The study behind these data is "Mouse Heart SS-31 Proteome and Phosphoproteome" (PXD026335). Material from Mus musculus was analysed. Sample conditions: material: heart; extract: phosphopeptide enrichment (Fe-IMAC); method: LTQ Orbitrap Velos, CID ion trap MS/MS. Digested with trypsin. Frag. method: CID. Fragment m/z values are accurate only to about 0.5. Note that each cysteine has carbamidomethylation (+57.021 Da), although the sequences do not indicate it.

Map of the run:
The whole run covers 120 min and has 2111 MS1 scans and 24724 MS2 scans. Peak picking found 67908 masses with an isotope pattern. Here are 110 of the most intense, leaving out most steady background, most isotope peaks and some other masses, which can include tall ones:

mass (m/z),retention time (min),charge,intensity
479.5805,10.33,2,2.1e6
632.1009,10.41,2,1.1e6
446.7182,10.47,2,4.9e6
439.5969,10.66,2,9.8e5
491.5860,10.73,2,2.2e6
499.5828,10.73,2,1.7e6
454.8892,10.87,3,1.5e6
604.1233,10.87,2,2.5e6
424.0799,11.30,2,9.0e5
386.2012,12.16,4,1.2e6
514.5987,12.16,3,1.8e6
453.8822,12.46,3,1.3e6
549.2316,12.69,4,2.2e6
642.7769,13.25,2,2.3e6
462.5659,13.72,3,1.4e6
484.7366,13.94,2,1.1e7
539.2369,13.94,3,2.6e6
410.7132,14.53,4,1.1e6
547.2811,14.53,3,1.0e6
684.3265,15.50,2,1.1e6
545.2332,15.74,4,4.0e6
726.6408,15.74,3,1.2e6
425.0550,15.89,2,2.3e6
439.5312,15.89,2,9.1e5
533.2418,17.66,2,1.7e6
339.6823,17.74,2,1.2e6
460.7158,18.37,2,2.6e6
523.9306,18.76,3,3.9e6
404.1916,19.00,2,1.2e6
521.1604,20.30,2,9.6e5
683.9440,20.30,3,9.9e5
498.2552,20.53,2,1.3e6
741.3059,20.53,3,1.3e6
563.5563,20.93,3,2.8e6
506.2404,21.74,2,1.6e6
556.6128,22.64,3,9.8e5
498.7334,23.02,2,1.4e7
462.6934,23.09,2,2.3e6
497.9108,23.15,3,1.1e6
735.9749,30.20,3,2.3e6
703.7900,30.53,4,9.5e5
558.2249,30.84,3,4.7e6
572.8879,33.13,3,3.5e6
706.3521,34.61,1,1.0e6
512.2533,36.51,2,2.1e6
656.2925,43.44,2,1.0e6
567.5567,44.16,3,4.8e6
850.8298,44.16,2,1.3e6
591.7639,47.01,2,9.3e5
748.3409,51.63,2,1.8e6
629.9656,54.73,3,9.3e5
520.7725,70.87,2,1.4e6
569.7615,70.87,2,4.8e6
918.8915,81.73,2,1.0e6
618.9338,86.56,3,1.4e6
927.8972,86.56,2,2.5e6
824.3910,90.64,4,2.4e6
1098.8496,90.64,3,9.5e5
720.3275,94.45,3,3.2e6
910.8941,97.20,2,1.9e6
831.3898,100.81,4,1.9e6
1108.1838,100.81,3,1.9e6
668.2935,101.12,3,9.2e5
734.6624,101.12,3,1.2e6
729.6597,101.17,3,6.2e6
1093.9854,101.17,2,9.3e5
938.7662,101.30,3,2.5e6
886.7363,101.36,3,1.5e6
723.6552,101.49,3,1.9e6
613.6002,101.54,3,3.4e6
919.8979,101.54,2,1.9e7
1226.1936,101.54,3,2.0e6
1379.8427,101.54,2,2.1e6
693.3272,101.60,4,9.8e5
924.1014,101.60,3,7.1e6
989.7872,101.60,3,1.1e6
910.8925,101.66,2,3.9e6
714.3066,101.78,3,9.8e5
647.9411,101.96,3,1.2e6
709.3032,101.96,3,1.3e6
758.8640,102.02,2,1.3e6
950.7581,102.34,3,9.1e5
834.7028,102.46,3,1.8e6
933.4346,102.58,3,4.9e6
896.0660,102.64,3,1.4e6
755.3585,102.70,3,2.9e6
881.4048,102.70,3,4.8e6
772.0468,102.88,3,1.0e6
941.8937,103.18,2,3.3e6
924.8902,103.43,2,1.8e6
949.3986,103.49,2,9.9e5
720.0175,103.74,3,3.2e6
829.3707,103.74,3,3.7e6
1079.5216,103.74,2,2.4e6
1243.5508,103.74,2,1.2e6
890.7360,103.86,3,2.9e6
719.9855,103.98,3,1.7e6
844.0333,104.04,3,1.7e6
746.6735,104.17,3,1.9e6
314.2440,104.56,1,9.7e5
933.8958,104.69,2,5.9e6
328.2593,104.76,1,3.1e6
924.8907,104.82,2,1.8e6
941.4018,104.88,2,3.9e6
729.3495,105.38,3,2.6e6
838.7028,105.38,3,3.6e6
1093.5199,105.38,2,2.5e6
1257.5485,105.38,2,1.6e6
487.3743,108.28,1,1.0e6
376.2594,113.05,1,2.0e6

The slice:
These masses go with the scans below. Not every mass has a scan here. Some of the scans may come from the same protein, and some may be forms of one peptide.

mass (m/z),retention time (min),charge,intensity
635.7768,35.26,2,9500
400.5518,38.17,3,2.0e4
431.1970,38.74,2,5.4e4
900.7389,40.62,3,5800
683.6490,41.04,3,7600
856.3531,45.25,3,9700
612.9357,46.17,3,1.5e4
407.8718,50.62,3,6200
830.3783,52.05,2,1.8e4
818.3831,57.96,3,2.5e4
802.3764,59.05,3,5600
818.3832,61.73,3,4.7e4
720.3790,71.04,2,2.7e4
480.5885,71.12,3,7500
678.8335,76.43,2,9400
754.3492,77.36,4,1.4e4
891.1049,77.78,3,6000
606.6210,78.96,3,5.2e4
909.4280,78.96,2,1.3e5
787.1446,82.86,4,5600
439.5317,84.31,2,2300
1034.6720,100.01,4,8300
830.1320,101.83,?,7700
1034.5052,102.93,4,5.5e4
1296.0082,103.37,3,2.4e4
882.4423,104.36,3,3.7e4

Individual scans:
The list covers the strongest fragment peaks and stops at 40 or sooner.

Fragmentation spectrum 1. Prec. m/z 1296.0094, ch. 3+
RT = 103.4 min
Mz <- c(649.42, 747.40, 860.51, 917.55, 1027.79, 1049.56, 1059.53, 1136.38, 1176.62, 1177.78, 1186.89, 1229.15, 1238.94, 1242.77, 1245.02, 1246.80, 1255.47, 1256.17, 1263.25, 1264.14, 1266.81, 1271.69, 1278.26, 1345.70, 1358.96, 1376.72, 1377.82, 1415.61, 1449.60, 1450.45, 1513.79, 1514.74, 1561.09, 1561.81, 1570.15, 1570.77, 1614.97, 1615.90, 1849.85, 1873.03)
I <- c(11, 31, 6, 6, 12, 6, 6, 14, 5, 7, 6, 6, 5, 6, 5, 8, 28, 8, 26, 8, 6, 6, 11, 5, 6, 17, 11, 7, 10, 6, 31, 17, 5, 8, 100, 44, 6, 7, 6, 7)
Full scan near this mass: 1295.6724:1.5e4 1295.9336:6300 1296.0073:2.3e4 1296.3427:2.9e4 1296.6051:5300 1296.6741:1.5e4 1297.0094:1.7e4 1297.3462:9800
Peak assignments:
649.42	y7-H3PO4
747.40	y7 or b8
860.51	y8
917.55	b10
1027.79	b22-H2O++
1059.53	y10
1136.38	b24++
1176.62	b13
1177.78	b25-H2O++
1186.89	b25++
1255.47	y25++
1263.25	parent-H3PO4+++
1271.69	b14-H2O
1345.70	y13
1376.72	b15
1377.82	b15 isotope
1449.60	b31++
1513.79	y15
1514.74	y15 isotope
1570.15	b33++ or y32++
1614.97	y16
1615.90	y16 isotope
Best hit: LPPGVDPAAVTSALSPEGVLSIQATPASAQAQLPS[+79.9663]PPAAK as its M+1 isotope [fair] or LPPGVDPAAVTSALSPEGVLSIQATPASAQ[+0.9840]AQLPS[+79.9663]PPAAK [speculative]
A deamidated peptide is hard to tell from a heavier isotope of the unmodified one.
Source protein: Heat shock protein beta-6 (Hspb6, Q5EBG6)

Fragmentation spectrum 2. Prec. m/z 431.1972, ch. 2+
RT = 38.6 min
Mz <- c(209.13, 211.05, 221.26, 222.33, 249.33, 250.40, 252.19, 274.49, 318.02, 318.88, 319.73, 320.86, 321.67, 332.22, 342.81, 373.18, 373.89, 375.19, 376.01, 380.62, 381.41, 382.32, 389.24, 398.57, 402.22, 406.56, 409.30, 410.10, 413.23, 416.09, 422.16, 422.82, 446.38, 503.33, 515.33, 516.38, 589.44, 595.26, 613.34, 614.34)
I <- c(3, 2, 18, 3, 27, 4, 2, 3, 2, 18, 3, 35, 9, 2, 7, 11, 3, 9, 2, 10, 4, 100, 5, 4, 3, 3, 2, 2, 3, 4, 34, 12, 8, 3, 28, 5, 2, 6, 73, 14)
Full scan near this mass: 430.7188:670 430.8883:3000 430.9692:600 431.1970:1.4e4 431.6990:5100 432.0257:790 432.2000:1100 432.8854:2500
Peak assignments:
221.26	a2
249.33	b2
375.19	y3
376.01	y3 isotope
380.62	y6++
382.32	parent-H3PO4++
389.24	b4-H3PO4
416.09	b3
422.16	parent-H2O++
446.38	y4
515.33	y5-H3PO4
516.38	y5-H3PO4 isotope
589.44	b6-H3PO4
595.26	y5-H2O
613.34	y5
614.34	y5 isotope
Best hit: TFS[+79.9663]ATVR [good]
Source protein: Calcium-regulated heat stable protein 1 (Carhsp1, Q9CR86)

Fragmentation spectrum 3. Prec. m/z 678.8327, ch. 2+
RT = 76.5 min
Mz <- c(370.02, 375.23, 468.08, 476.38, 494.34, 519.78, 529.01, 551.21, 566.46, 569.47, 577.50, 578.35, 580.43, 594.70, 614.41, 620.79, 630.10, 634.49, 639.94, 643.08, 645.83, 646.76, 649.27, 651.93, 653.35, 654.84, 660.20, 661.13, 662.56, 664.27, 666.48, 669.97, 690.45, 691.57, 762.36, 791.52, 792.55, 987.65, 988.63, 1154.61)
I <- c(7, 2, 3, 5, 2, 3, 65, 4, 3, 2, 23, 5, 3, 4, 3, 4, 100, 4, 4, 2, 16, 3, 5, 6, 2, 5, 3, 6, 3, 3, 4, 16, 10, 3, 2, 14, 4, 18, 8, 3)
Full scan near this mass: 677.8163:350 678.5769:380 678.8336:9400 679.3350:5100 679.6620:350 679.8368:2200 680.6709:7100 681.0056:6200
Peak assignments:
370.02	b3
375.23	y3
476.38	y4
494.34	y9++
529.01	y10-H3PO4++
569.47	b6-H3PO4
577.50	y5
578.35	y5 isotope
630.10	parent-H3PO4++
649.27	b6-H2O
669.97	parent-H2O++
690.45	y6
691.57	y6 isotope
762.36	b7-H2O
791.52	y7
792.55	y7 isotope
987.65	y9
988.63	y9 isotope
Best hit: AMS[+79.9663]PVTITTISR [firm]
Source protein: Filamin-A-interacting protein 1 (Filip1, Q9CS72)

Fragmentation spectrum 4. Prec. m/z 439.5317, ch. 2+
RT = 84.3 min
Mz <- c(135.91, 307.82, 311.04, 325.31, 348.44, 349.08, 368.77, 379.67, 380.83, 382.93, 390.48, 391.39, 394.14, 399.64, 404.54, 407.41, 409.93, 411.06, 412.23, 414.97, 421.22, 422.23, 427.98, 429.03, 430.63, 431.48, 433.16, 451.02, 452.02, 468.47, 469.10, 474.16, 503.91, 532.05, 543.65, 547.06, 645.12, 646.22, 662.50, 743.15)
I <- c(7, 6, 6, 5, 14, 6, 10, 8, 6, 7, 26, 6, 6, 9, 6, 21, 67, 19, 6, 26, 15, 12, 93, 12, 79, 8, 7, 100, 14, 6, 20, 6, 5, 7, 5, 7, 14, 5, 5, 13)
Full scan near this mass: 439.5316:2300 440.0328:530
Peak assignments: nothing assigned
Best hit: unassigned

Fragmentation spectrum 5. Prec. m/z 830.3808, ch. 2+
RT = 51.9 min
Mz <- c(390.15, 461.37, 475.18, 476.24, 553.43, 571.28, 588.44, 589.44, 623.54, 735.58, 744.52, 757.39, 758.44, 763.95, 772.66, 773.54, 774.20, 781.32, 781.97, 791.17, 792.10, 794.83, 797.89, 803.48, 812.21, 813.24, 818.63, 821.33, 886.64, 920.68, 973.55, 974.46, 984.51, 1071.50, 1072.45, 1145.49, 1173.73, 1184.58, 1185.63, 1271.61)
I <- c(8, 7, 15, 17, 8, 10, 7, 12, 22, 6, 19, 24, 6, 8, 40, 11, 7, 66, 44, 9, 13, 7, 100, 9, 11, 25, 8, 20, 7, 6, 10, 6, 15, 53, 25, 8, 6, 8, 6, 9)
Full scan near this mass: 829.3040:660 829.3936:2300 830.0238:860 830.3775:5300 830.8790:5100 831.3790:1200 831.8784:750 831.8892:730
Peak assignments:
390.15	y4
461.37	y5
476.24	b5
571.28	b6-H2O
589.44	b6
735.58	y14-H2O++
744.52	y14++
757.39	y7
758.44	y7 isotope
781.32	parent-H3PO4++
821.33	parent-H2O++
886.64	y9-H3PO4
973.55	y10-H3PO4
974.46	y10-H3PO4 isotope
984.51	y9
1071.50	y10
1072.45	y10 isotope
1173.73	y12-H3PO4
1184.58	y11
1185.63	y11 isotope
1271.61	y12
Best hit: TASESISNLS[+79.9663]EAGSVK [good]
Source protein: CAP-Gly domain-containing linker protein 1 (Clip1, Q922J3)

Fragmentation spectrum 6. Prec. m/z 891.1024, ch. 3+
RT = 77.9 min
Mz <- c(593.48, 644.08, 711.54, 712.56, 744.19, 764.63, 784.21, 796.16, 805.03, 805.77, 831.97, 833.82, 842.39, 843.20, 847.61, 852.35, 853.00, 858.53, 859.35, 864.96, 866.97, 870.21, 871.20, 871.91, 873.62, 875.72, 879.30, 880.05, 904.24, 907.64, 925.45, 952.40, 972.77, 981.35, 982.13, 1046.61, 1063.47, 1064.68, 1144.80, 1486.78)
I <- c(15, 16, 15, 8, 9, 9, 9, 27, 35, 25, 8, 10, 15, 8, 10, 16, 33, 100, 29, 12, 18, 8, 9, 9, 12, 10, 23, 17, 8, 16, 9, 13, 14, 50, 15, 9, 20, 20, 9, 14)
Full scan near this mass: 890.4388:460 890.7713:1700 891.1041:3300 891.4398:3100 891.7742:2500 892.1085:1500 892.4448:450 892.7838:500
Peak assignments:
593.48	y11++
644.08	y12++
711.54	b7
712.56	b7 isotope
744.19	b15++
796.16	y15-H2O++
805.03	y15++
833.82	b17-H3PO4++
858.53	parent-H3PO4+++
904.24	y17++
907.64	y9
981.35	y19++
1046.61	b11-NH3
1063.47	b11
1486.78	b15
Best hit: LGEQGPEPGPTPPQTPT[+79.9663]PPSTPPLAK [tentative] or LGEQGPEPGPTPPQTPTPPST[+79.9663]PPLAK [speculative]
These differ only in where the modification sits.
Source protein: Rho GTPase-activating protein 17 (Arhgap17, Q3UIA2), if the peptide is right

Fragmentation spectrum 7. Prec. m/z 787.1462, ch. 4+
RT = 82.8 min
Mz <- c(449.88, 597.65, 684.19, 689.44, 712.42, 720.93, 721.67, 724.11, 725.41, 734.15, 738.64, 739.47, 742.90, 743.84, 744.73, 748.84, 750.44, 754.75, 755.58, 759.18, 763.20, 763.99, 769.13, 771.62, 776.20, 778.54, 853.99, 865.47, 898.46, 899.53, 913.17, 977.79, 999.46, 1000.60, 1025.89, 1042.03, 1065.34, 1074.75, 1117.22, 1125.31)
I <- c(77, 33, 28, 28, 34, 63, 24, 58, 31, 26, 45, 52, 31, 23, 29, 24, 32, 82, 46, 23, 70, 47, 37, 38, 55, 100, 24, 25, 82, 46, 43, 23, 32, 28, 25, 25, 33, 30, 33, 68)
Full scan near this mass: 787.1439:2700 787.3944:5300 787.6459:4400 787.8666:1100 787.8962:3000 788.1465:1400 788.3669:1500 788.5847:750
Peak assignments:
449.88	y8++
689.44	b6
898.46	y8
899.53	y8 isotope
999.46	y9
Best hit: [+27.9949]-ALSDHHVYLEGTLLKPNMVTPGHACTQK [speculative]
Source protein: Fructose-bisphosphate aldolase A (Aldoa, P05064), if the peptide is right

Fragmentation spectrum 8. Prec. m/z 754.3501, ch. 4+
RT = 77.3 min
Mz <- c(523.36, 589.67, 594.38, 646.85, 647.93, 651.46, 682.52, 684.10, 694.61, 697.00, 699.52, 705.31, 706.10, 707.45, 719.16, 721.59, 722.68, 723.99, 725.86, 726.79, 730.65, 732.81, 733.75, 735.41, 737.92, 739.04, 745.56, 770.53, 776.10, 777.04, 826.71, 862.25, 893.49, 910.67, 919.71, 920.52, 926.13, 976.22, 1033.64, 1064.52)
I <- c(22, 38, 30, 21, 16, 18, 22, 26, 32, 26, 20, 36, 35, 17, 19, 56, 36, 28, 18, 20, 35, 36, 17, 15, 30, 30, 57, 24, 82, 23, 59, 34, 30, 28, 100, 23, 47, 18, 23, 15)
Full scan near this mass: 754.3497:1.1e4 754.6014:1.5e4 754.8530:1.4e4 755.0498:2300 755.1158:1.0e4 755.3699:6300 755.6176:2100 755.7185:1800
Peak assignments:
594.38	y5
646.85	b12++
682.52	b13++
684.10	b14-H3PO4++
707.45	y6
723.99	b14-H2O++
732.81	b14++
776.10	y14++
826.71	y15++ or b17-H3PO4++
862.25	y16++ or b18-H3PO4++
919.71	y17++
976.22	y18++
1033.64	y19++
1064.52	b10
Best hit: KST[+79.9663]PPSSAIDIDATGLDAEENDIPANHR [speculative] or KSTPPSS[+79.9663]AIDIDATGLDAEENDIPANHR [speculative] or KSTPPS[+79.9663]SAIDIDATGLDAEENDIPANHR [speculative] or KS[+79.9663]TPPSSAIDIDATGLDAEENDIPANHR [speculative]
These differ only in where the modification sits.
Source protein: Voltage-dependent L-type calcium channel subunit beta-2 (Cacnb2, Q8CC27)

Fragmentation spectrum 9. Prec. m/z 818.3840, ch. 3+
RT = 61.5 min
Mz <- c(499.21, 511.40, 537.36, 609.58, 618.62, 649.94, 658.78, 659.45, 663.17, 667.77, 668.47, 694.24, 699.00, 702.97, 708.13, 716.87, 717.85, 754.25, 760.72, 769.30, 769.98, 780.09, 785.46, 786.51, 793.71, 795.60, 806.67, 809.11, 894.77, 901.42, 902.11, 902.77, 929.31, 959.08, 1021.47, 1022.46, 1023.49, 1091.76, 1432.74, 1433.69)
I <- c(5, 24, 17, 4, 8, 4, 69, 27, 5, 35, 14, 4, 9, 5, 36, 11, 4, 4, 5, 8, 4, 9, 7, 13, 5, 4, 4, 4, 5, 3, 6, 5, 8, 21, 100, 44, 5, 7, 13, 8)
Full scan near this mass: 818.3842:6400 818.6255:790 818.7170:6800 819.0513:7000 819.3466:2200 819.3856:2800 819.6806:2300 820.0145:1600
Peak assignments:
499.21	b5-H3PO4
511.40	y9++
537.36	y5
618.62	b13-H3PO4++
658.78	b13-H2O++ or b13-NH3++
667.77	b13++ or b14-H3PO4++
694.24	b6
708.13	b14-H2O++
795.60	y7
894.77	b17++
929.31	y18++
959.08	b18++
1021.47	y9
1022.46	y9 isotope
1432.74	b14
1433.69	b14 isotope
Best hit: RSDS[+79.9663]APPSPVSATVPEEEPPAPR [speculative] or RS[+79.9663]DSAPPSPVSATVPEEEPPAPR [speculative] or RSDSAPPS[+79.9663]PVSATVPEEEPPAPR [speculative] or RSDSAPPSPVS[+79.9663]ATVPEEEPPAPR [speculative]
These differ only in where the modification sits.
Source protein: Junctophilin-2 (Jph2, Q9ET78)

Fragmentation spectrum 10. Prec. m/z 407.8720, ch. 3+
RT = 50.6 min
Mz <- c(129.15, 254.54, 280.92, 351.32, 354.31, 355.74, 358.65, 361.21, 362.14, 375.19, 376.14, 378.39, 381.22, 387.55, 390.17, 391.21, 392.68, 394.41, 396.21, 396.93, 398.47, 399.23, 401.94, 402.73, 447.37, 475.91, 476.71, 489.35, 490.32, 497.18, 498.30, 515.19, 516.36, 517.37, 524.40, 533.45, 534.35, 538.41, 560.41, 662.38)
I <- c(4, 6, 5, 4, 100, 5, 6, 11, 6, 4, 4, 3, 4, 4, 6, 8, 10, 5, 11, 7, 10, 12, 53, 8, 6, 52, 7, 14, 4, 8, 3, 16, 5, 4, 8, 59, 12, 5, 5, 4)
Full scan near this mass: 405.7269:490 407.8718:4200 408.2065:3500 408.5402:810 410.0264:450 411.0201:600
Peak assignments:
129.15	a1
354.31	y5++
361.21	y2
401.94	parent-H2O+++
447.37	y7++
475.91	y8++
489.35	y3
490.32	y3 isotope
515.19	b5
516.36	b5 isotope
533.45	y9++
560.41	y4
662.38	b6
Best hit: [+27.9949]-KDGADFAKWR [good]
Source protein: Fructose-bisphosphate aldolase A (Aldoa, P05064) (or a close relative)

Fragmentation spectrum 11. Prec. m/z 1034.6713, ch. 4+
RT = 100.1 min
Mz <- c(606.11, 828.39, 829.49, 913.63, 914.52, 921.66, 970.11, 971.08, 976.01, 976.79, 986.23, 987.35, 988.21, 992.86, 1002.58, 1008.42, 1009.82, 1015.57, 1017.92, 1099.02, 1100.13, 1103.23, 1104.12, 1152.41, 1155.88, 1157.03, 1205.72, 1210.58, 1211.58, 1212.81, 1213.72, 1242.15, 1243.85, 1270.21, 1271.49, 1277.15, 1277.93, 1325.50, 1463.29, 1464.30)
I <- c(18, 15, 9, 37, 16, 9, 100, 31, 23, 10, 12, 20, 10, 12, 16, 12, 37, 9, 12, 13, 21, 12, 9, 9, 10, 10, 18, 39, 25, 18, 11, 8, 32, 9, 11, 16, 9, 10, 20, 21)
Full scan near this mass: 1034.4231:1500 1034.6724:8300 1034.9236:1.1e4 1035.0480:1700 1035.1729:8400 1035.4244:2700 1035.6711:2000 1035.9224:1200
Peak assignments:
828.39	y6
829.49	y6 isotope
913.63	b14++
921.66	y15++
970.11	b15++
976.01	b23+++
986.23	y16++
1009.82	b16-H2O++ or b16-NH3++
1099.02	y18++
1103.23	b27+++
1152.41	b28+++
1155.88	y19++
1210.58	y10
1211.58	y10 isotope
1277.15	b31+++
1463.29	b23++
Best hit: YTHGRASEEY[+79.9663]ECYVIPEEEDEEEPADVFCITCK as its M+1 isotope [speculative] or YTHGRASEEYECY[+79.9663]VIPEEEDEEEPADVFCITCK as its M+1 isotope [speculative] or Y[+79.9663]THGRASEEYECYVIPEEEDEEEPADVFCITCK as its M+1 isotope [speculative] or YTHGRAS[+79.9663]EEYECYVIPEEEDEEEPADVFCITCK as its M+1 isotope [speculative]
These differ only in where the modification sits.
Source protein: Fibronectin type III and SPRY domain-containing protein 2 (Fsd2, Q8BZ52), if the peptide is right

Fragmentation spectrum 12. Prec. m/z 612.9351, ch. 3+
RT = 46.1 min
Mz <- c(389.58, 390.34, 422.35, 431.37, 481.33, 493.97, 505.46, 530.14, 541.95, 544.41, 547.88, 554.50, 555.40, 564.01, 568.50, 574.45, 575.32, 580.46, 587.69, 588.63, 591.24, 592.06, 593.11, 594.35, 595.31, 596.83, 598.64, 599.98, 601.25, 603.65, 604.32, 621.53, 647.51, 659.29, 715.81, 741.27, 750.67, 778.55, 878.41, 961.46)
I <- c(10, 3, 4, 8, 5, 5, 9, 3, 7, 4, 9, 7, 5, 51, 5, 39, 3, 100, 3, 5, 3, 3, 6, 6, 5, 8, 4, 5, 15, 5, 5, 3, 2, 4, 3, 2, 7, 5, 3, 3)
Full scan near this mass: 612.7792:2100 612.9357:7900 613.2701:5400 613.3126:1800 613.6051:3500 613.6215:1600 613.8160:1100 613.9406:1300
Peak assignments:
389.58	y7++
422.35	b4-H3PO4
481.33	b8-H3PO4++
505.46	y4-H2O
544.41	y9++
604.32	b5-NH3
621.53	b5
778.55	y7
878.41	b7
Best hit: [-17.0265]-QKS[+79.9663]LTEKT[+79.9663]PTGNFSR [fair]
Source protein: Leiomodin-2 (Lmod2, Q3UHZ5), if the peptide is right

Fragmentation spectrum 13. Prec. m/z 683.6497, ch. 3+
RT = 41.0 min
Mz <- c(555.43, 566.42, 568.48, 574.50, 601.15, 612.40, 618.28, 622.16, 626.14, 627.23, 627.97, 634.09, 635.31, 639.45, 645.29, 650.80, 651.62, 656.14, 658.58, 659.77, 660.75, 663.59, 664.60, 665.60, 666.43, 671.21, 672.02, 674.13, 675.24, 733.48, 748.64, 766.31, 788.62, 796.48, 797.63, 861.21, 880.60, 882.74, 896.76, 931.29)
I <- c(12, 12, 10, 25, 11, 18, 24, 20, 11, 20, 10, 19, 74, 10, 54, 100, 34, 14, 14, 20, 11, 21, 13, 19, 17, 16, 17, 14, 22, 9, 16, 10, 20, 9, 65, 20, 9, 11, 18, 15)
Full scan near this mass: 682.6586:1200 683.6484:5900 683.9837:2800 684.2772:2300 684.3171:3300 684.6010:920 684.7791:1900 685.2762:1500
Peak assignments:
566.42	y5
627.23	y12++
635.31	y14-H3PO4++
650.80	parent-H3PO4+++
656.14	y13++
796.48	b8
797.63	y16++
Best hit: ETPQPEGGPPSPAGT[+79.9663]PPQPK [tentative] or ETPQPEGGPPS[+79.9663]PAGTPPQPK [speculative]
These differ only in where the modification sits.
Source protein: Junctophilin-2 (Jph2, Q9ET78)

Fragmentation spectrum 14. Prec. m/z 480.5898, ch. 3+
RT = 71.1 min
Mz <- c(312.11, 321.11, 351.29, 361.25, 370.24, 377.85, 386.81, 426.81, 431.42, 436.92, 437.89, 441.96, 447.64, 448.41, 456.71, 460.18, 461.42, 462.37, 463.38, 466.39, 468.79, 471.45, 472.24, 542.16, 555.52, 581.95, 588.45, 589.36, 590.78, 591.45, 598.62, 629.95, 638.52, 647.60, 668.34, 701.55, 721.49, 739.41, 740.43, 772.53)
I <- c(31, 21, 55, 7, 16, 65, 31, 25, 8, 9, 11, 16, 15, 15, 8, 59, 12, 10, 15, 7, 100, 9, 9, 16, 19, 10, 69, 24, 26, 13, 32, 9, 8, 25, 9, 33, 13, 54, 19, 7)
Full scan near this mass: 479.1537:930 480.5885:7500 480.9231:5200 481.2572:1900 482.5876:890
Peak assignments:
351.29	y6++
361.25	b7-H2O++
370.24	b7++
386.81	y7++
426.81	b8++
441.96	b9-H3PO4++
460.18	y4
466.39	b4
542.16	b11-H3PO4++
555.52	b10++
588.45	y5
589.36	y5 isotope
590.78	b11++ or y11-H2O++
598.62	b12-H3PO4++
638.52	b12-H2O++
647.60	b12++ or y12-H2O++
668.34	b6
701.55	y6
739.41	b7
740.43	b7 isotope
772.53	y7
Best hit: KIS[+79.9663]GTTALQEALK [good] or KISGT[+79.9663]TALQEALK [speculative]
These differ only in where the modification sits.
Source protein: CAP-Gly domain-containing linker protein 1 (Clip1, Q922J3) (or a close relative)

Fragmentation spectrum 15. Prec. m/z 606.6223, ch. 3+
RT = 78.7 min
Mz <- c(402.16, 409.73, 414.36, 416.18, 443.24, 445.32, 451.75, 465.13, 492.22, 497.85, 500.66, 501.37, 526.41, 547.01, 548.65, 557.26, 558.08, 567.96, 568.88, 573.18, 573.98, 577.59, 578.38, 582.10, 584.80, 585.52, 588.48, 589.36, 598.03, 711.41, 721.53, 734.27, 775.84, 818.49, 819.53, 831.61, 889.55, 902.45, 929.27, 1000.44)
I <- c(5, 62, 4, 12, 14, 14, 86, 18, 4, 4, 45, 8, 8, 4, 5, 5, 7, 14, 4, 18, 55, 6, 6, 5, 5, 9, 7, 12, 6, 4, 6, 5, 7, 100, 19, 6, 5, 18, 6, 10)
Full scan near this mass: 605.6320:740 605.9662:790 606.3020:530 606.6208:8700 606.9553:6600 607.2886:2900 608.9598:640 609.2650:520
Peak assignments:
409.73	y8++
414.36	y4
416.18	b8-H3PO4++
445.32	y9++
451.75	b9-H3PO4++
465.13	b8++
500.66	b9++
501.37	y5
573.18	b5
573.98	parent-H3PO4+++
721.53	y7
818.49	y8
819.53	y8 isotope
889.55	y9
902.45	b9-H3PO4
929.27	b8
1000.44	b9
Best hit: S[+79.9663]PPNPENIAPGYSGPLK [good]
Source protein: Myozenin-2 (Myoz2, Q9JJW5)

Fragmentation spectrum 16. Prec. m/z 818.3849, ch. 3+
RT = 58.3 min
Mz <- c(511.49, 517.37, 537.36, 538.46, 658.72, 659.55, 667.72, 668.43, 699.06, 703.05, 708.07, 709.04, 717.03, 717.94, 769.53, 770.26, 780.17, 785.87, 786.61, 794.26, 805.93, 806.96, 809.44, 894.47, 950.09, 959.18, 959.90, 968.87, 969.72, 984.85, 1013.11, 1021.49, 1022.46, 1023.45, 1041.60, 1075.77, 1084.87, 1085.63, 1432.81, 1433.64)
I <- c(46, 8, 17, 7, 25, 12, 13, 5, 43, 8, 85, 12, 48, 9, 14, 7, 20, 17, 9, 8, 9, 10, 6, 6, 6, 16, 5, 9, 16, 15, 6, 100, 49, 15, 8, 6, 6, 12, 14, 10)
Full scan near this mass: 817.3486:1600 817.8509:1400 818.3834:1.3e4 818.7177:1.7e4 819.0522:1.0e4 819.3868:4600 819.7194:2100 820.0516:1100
Peak assignments:
511.49	y9++
517.37	b5
537.36	y5
538.46	y5 isotope
658.72	b13-H2O++ or b13-NH3++
667.72	b13++ or b14-H3PO4++
708.07	b14-H2O++
717.03	b14++
785.87	parent-H3PO4+++
894.47	b17++
950.09	b18-H2O++
959.18	b18++
959.90	y18-H2O++
968.87	y18++
1021.49	y9
1022.46	y9 isotope
1432.81	b14
1433.64	b14 isotope
Best hit: RSDSAPPS[+79.9663]PVSATVPEEEPPAPR [fair] or RSDSAPPSPVS[+79.9663]ATVPEEEPPAPR [speculative]
These differ only in where the modification sits.
Source protein: Junctophilin-2 (Jph2, Q9ET78), if the peptide is right

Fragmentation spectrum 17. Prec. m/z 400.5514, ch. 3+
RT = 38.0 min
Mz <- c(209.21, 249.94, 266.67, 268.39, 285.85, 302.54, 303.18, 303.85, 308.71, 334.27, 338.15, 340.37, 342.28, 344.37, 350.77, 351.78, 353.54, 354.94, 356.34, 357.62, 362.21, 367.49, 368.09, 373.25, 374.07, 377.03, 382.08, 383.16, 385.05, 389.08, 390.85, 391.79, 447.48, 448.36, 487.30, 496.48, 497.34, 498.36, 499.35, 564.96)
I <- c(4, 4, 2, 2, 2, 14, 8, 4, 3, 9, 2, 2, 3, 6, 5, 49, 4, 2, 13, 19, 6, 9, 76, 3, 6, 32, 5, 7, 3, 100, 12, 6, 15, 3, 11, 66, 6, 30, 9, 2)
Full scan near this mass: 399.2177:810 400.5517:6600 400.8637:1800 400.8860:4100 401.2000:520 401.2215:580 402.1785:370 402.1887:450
Peak assignments: nothing assigned
Best hit: unknown

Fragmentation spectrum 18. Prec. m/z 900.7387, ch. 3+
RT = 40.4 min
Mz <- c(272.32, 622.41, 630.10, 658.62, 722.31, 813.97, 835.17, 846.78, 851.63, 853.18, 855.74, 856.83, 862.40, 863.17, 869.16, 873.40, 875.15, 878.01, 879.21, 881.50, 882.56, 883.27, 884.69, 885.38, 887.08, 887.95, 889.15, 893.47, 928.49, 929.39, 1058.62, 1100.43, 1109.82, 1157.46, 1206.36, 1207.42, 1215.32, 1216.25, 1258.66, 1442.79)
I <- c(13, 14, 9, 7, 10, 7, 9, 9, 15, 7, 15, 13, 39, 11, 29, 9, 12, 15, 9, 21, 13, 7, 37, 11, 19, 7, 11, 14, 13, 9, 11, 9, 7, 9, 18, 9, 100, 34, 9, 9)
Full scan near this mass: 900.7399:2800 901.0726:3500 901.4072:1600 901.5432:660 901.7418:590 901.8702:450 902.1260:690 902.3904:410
Peak assignments:
272.32	y2
658.62	y12++
722.31	y13++ or b15++
813.97	b17++
855.74	b18-H3PO4++
878.01	y17-H2O++
887.08	y17++
893.47	y8
928.49	b9
929.39	b9 isotope
1058.62	b21++
1157.46	b23++
1206.36	b24-H2O++
1215.32	b24++
1258.66	y11
1442.79	b15
Best hit: GRVDGSNLEGGSQQGPST[+79.9663]PPNTPDPR [fair] or GRVDGSNLEGGSQQGPS[+79.9663]TPPNTPDPR [speculative]
These differ only in where the modification sits.
Source protein: Myozenin-2 (Myoz2, Q9JJW5)

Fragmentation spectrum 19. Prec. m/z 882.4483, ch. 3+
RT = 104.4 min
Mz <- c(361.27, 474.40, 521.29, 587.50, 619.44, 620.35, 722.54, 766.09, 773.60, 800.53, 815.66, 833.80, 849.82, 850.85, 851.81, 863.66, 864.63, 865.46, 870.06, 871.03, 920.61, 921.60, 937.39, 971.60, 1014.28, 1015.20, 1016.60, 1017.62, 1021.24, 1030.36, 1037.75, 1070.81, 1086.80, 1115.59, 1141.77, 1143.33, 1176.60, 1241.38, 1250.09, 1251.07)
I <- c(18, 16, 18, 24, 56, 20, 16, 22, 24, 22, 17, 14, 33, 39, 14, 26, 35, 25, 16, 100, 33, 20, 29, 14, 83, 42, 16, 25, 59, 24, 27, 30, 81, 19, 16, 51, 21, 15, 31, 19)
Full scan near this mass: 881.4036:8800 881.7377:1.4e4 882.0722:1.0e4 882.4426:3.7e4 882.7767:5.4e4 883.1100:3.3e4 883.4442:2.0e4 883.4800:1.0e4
Peak assignments:
361.27	y3
474.40	y4
521.29	b6-H3PO4
587.50	y5
619.44	b6
620.35	b6 isotope
722.54	y13++
766.09	y14++
773.60	y7
815.66	y15++
849.82	parent-H3PO4+++
863.66	b17++
920.61	y8
921.60	y8 isotope
937.39	b18++
971.60	b19-H2O++
1014.28	y19++
1016.60	b10
1017.62	b11-H3PO4
1021.24	b20-H2O++
1030.36	b20++
1037.75	b21-H3PO4++
1070.81	y20++
1086.80	b21++
1115.59	b11
1143.33	b22++
1241.38	b24-H2O++
1250.09	b24++
Best hit: APS[+79.9663]VALPTAQVSTDSGYFSVLLDVK [good]
Source protein: Heat shock protein beta-6 (Hspb6, Q5EBG6)

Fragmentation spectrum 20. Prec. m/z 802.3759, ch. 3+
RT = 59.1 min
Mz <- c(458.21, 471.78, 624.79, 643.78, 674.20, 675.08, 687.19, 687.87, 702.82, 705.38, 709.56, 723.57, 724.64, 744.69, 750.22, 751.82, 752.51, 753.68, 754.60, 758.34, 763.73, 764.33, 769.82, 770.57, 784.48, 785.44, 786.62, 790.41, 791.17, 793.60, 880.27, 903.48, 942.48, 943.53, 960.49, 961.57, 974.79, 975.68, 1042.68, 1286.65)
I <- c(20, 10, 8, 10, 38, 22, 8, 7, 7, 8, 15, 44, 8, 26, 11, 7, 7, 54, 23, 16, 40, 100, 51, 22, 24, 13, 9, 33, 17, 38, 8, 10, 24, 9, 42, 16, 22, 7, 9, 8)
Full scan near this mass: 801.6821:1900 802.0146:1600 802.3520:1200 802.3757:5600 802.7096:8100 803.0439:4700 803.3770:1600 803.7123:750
Peak assignments:
624.79	b13-H3PO4++
674.20	b13++ or b14-H3PO4++
687.87	y14++
702.82	b15-H3PO4++
705.38	y7
723.57	b14++
744.69	y15++
751.82	b15++
753.68	b16-H3PO4++
769.82	parent-H3PO4+++
784.48	y8-H2O
785.44	y8-H2O isotope
790.41	b8
793.60	b16-H2O++
903.48	y9
942.48	y10-H2O
943.53	y10-H2O isotope
960.49	y10
961.57	y10 isotope
Best hit: AAS[+79.9663]PVRGAQLAEDVGTPTGGGEER [good]
Source protein: Pantothenate kinase 1 (Pank1, Q8K4K6)

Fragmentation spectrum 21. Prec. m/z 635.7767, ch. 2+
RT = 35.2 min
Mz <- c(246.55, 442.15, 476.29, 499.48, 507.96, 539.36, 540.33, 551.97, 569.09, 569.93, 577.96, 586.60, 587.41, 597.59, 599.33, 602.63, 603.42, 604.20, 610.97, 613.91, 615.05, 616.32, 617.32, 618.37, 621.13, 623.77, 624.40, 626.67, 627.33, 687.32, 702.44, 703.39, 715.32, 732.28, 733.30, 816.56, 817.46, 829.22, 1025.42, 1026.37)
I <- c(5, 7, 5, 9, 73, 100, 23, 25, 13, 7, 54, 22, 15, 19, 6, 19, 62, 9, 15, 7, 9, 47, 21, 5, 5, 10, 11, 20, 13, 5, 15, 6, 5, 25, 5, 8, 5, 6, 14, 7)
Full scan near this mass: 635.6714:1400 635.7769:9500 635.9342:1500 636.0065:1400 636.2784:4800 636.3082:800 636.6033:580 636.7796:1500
Peak assignments:
507.96	y9-H3PO4++
539.36	y5
540.33	y5 isotope
569.09	b5
626.67	parent-H2O++
702.44	y6
703.39	y6 isotope
715.32	b6-NH3
732.28	b6
733.30	b6 isotope
816.56	y7
817.46	y7 isotope
829.22	b7
1025.42	b9
1026.37	b9 isotope
Best hit: ASS[+79.9663]ENYPPVAR [fair] or AS[+79.9663]SENYPPVAR [speculative]
These differ only in where the modification sits.
Source protein: Sorbin and SH3 domain containing 1 (Sorbs1, A0A668KLG2)

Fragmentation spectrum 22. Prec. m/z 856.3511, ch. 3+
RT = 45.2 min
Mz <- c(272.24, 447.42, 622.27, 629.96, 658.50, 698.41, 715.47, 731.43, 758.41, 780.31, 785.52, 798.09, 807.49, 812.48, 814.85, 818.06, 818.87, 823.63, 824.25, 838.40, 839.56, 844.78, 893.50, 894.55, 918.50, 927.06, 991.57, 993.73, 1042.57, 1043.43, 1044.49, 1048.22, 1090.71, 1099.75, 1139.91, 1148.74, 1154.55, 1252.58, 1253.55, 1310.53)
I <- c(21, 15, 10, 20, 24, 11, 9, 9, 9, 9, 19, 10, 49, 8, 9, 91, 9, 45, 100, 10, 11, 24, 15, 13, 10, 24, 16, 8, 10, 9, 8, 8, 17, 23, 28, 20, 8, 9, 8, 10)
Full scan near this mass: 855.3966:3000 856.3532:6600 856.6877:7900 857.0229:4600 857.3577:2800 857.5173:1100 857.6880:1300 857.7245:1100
Peak assignments:
272.24	y2 or b3
447.42	y8++
629.96	y11++
658.50	y12++
698.41	b15-H3PO4++ or b7-NH3
715.47	b7
812.48	b9-NH3
823.63	parent-H3PO4+++
893.50	y8
927.06	y17++
991.57	y18++
993.73	b20-H3PO4++
1042.57	b20++
1048.22	y19++
1099.75	b22-H3PO4++ or y21-H3PO4++
1148.74	y21++ or b22++
1154.55	b12-H3PO4
1252.58	b12
1253.55	b12 isotope
Best hit: VDGSNLEGGS[+79.9663]QQGPST[+79.9663]PPNTPDPR [tentative] or VDGSNLEGGS[+79.9663]QQGPS[+79.9663]TPPNTPDPR [speculative]
These differ only in where the modification sits.
Source protein: Myozenin-2 (Myoz2, Q9JJW5), if the peptide is right

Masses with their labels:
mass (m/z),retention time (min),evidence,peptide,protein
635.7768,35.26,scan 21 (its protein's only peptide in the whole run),ASS[+79.9663]ENYPPVAR (site uncertain),Sorbs1 (rests on one peptide)
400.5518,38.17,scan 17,unknown,-
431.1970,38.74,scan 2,TFS[+79.9663]ATVR,Carhsp1
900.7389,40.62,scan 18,GRVDGSNLEGGSQQGPST[+79.9663]PPNTPDPR (site uncertain),Myoz2
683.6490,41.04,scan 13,ETPQPEGGPPSPAGT[+79.9663]PPQPK (site uncertain),Jph2
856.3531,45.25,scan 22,VDGSNLEGGS[+79.9663]QQGPST[+79.9663]PPNTPDPR (uncertain),"Myoz2, if the peptide is right"
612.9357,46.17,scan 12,[-17.0265]-QKS[+79.9663]LTEKT[+79.9663]PTGNFSR (uncertain),"Lmod2, if the peptide is right"
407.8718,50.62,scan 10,[+27.9949]-KDGADFAKWR,Aldoa (or a close relative)
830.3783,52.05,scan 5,TASESISNLS[+79.9663]EAGSVK,Clip1
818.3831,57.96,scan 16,RSDSAPPS[+79.9663]PVSATVPEEEPPAPR (uncertain),"Jph2, if the peptide is right"
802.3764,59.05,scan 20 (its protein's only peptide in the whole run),AAS[+79.9663]PVRGAQLAEDVGTPTGGGEER,Pank1 (rests on one peptide)
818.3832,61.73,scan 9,RSDS[+79.9663]APPSPVSATVPEEEPPAPR (site uncertain),Jph2
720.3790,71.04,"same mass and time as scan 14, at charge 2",KIS[+79.9663]GTTALQEALK (site uncertain),Clip1 (or a close relative)
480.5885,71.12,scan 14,KIS[+79.9663]GTTALQEALK (site uncertain),Clip1 (or a close relative)
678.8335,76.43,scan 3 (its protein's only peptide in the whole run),AMS[+79.9663]PVTITTISR,Filip1 (rests on one peptide)
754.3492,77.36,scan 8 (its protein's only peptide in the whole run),KST[+79.9663]PPSSAIDIDATGLDAEENDIPANHR (site uncertain),Cacnb2 (rests on one peptide)
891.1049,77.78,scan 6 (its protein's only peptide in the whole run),LGEQGPEPGPTPPQTPT[+79.9663]PPSTPPLAK (only a guess),"Arhgap17, if the peptide is right (rests on one peptide)"
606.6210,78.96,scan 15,S[+79.9663]PPNPENIAPGYSGPLK,Myoz2
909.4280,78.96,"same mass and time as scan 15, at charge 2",S[+79.9663]PPNPENIAPGYSGPLK,Myoz2
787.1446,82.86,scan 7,[+27.9949]-ALSDHHVYLEGTLLKPNMVTPGHACTQK (only a guess),"Aldoa, if the peptide is right"
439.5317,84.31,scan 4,unknown,-
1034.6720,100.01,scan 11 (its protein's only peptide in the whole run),YTHGRASEEY[+79.9663]ECYVIPEEEDEEEPADVFCITCK as its M+1 isotope (only a guess),"Fsd2, if the peptide is right (rests on one peptide)"
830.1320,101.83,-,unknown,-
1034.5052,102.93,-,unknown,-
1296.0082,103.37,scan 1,LPPGVDPAAVTSALSPEGVLSIQATPASAQAQLPS[+79.9663]PPAAK as its M+1 isotope (uncertain),Hspb6
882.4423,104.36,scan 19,APS[+79.9663]VALPTAQVSTDSGYFSVLLDVK,Hspb6

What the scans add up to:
- Scans 1 and 19: 2 peptides of Heat shock protein beta-6 (Hspb6, Q5EBG6). These scans cover residues 57-81 and 123-162 of its 162 residues.
- Scans 5 and 14: 2 peptides of CAP-Gly domain-containing linker protein 1 (Clip1, Q922J3). These scans cover residues 190-205 and 345-357 of its 1391 residues. 1 of the peptides could also come from a close relative.
- Scans 9 and 13: 2 peptides of Junctophilin-2 (Jph2, Q9ET78). These scans cover residues 469-488 and 590-612 of its 696 residues. Scan 16 may belong here too.
- Scans 15 and 18: 2 peptides of Myozenin-2 (Myoz2, Q9JJW5). These scans cover residues 90-132 of its 264 residues. Scan 22 may belong here too.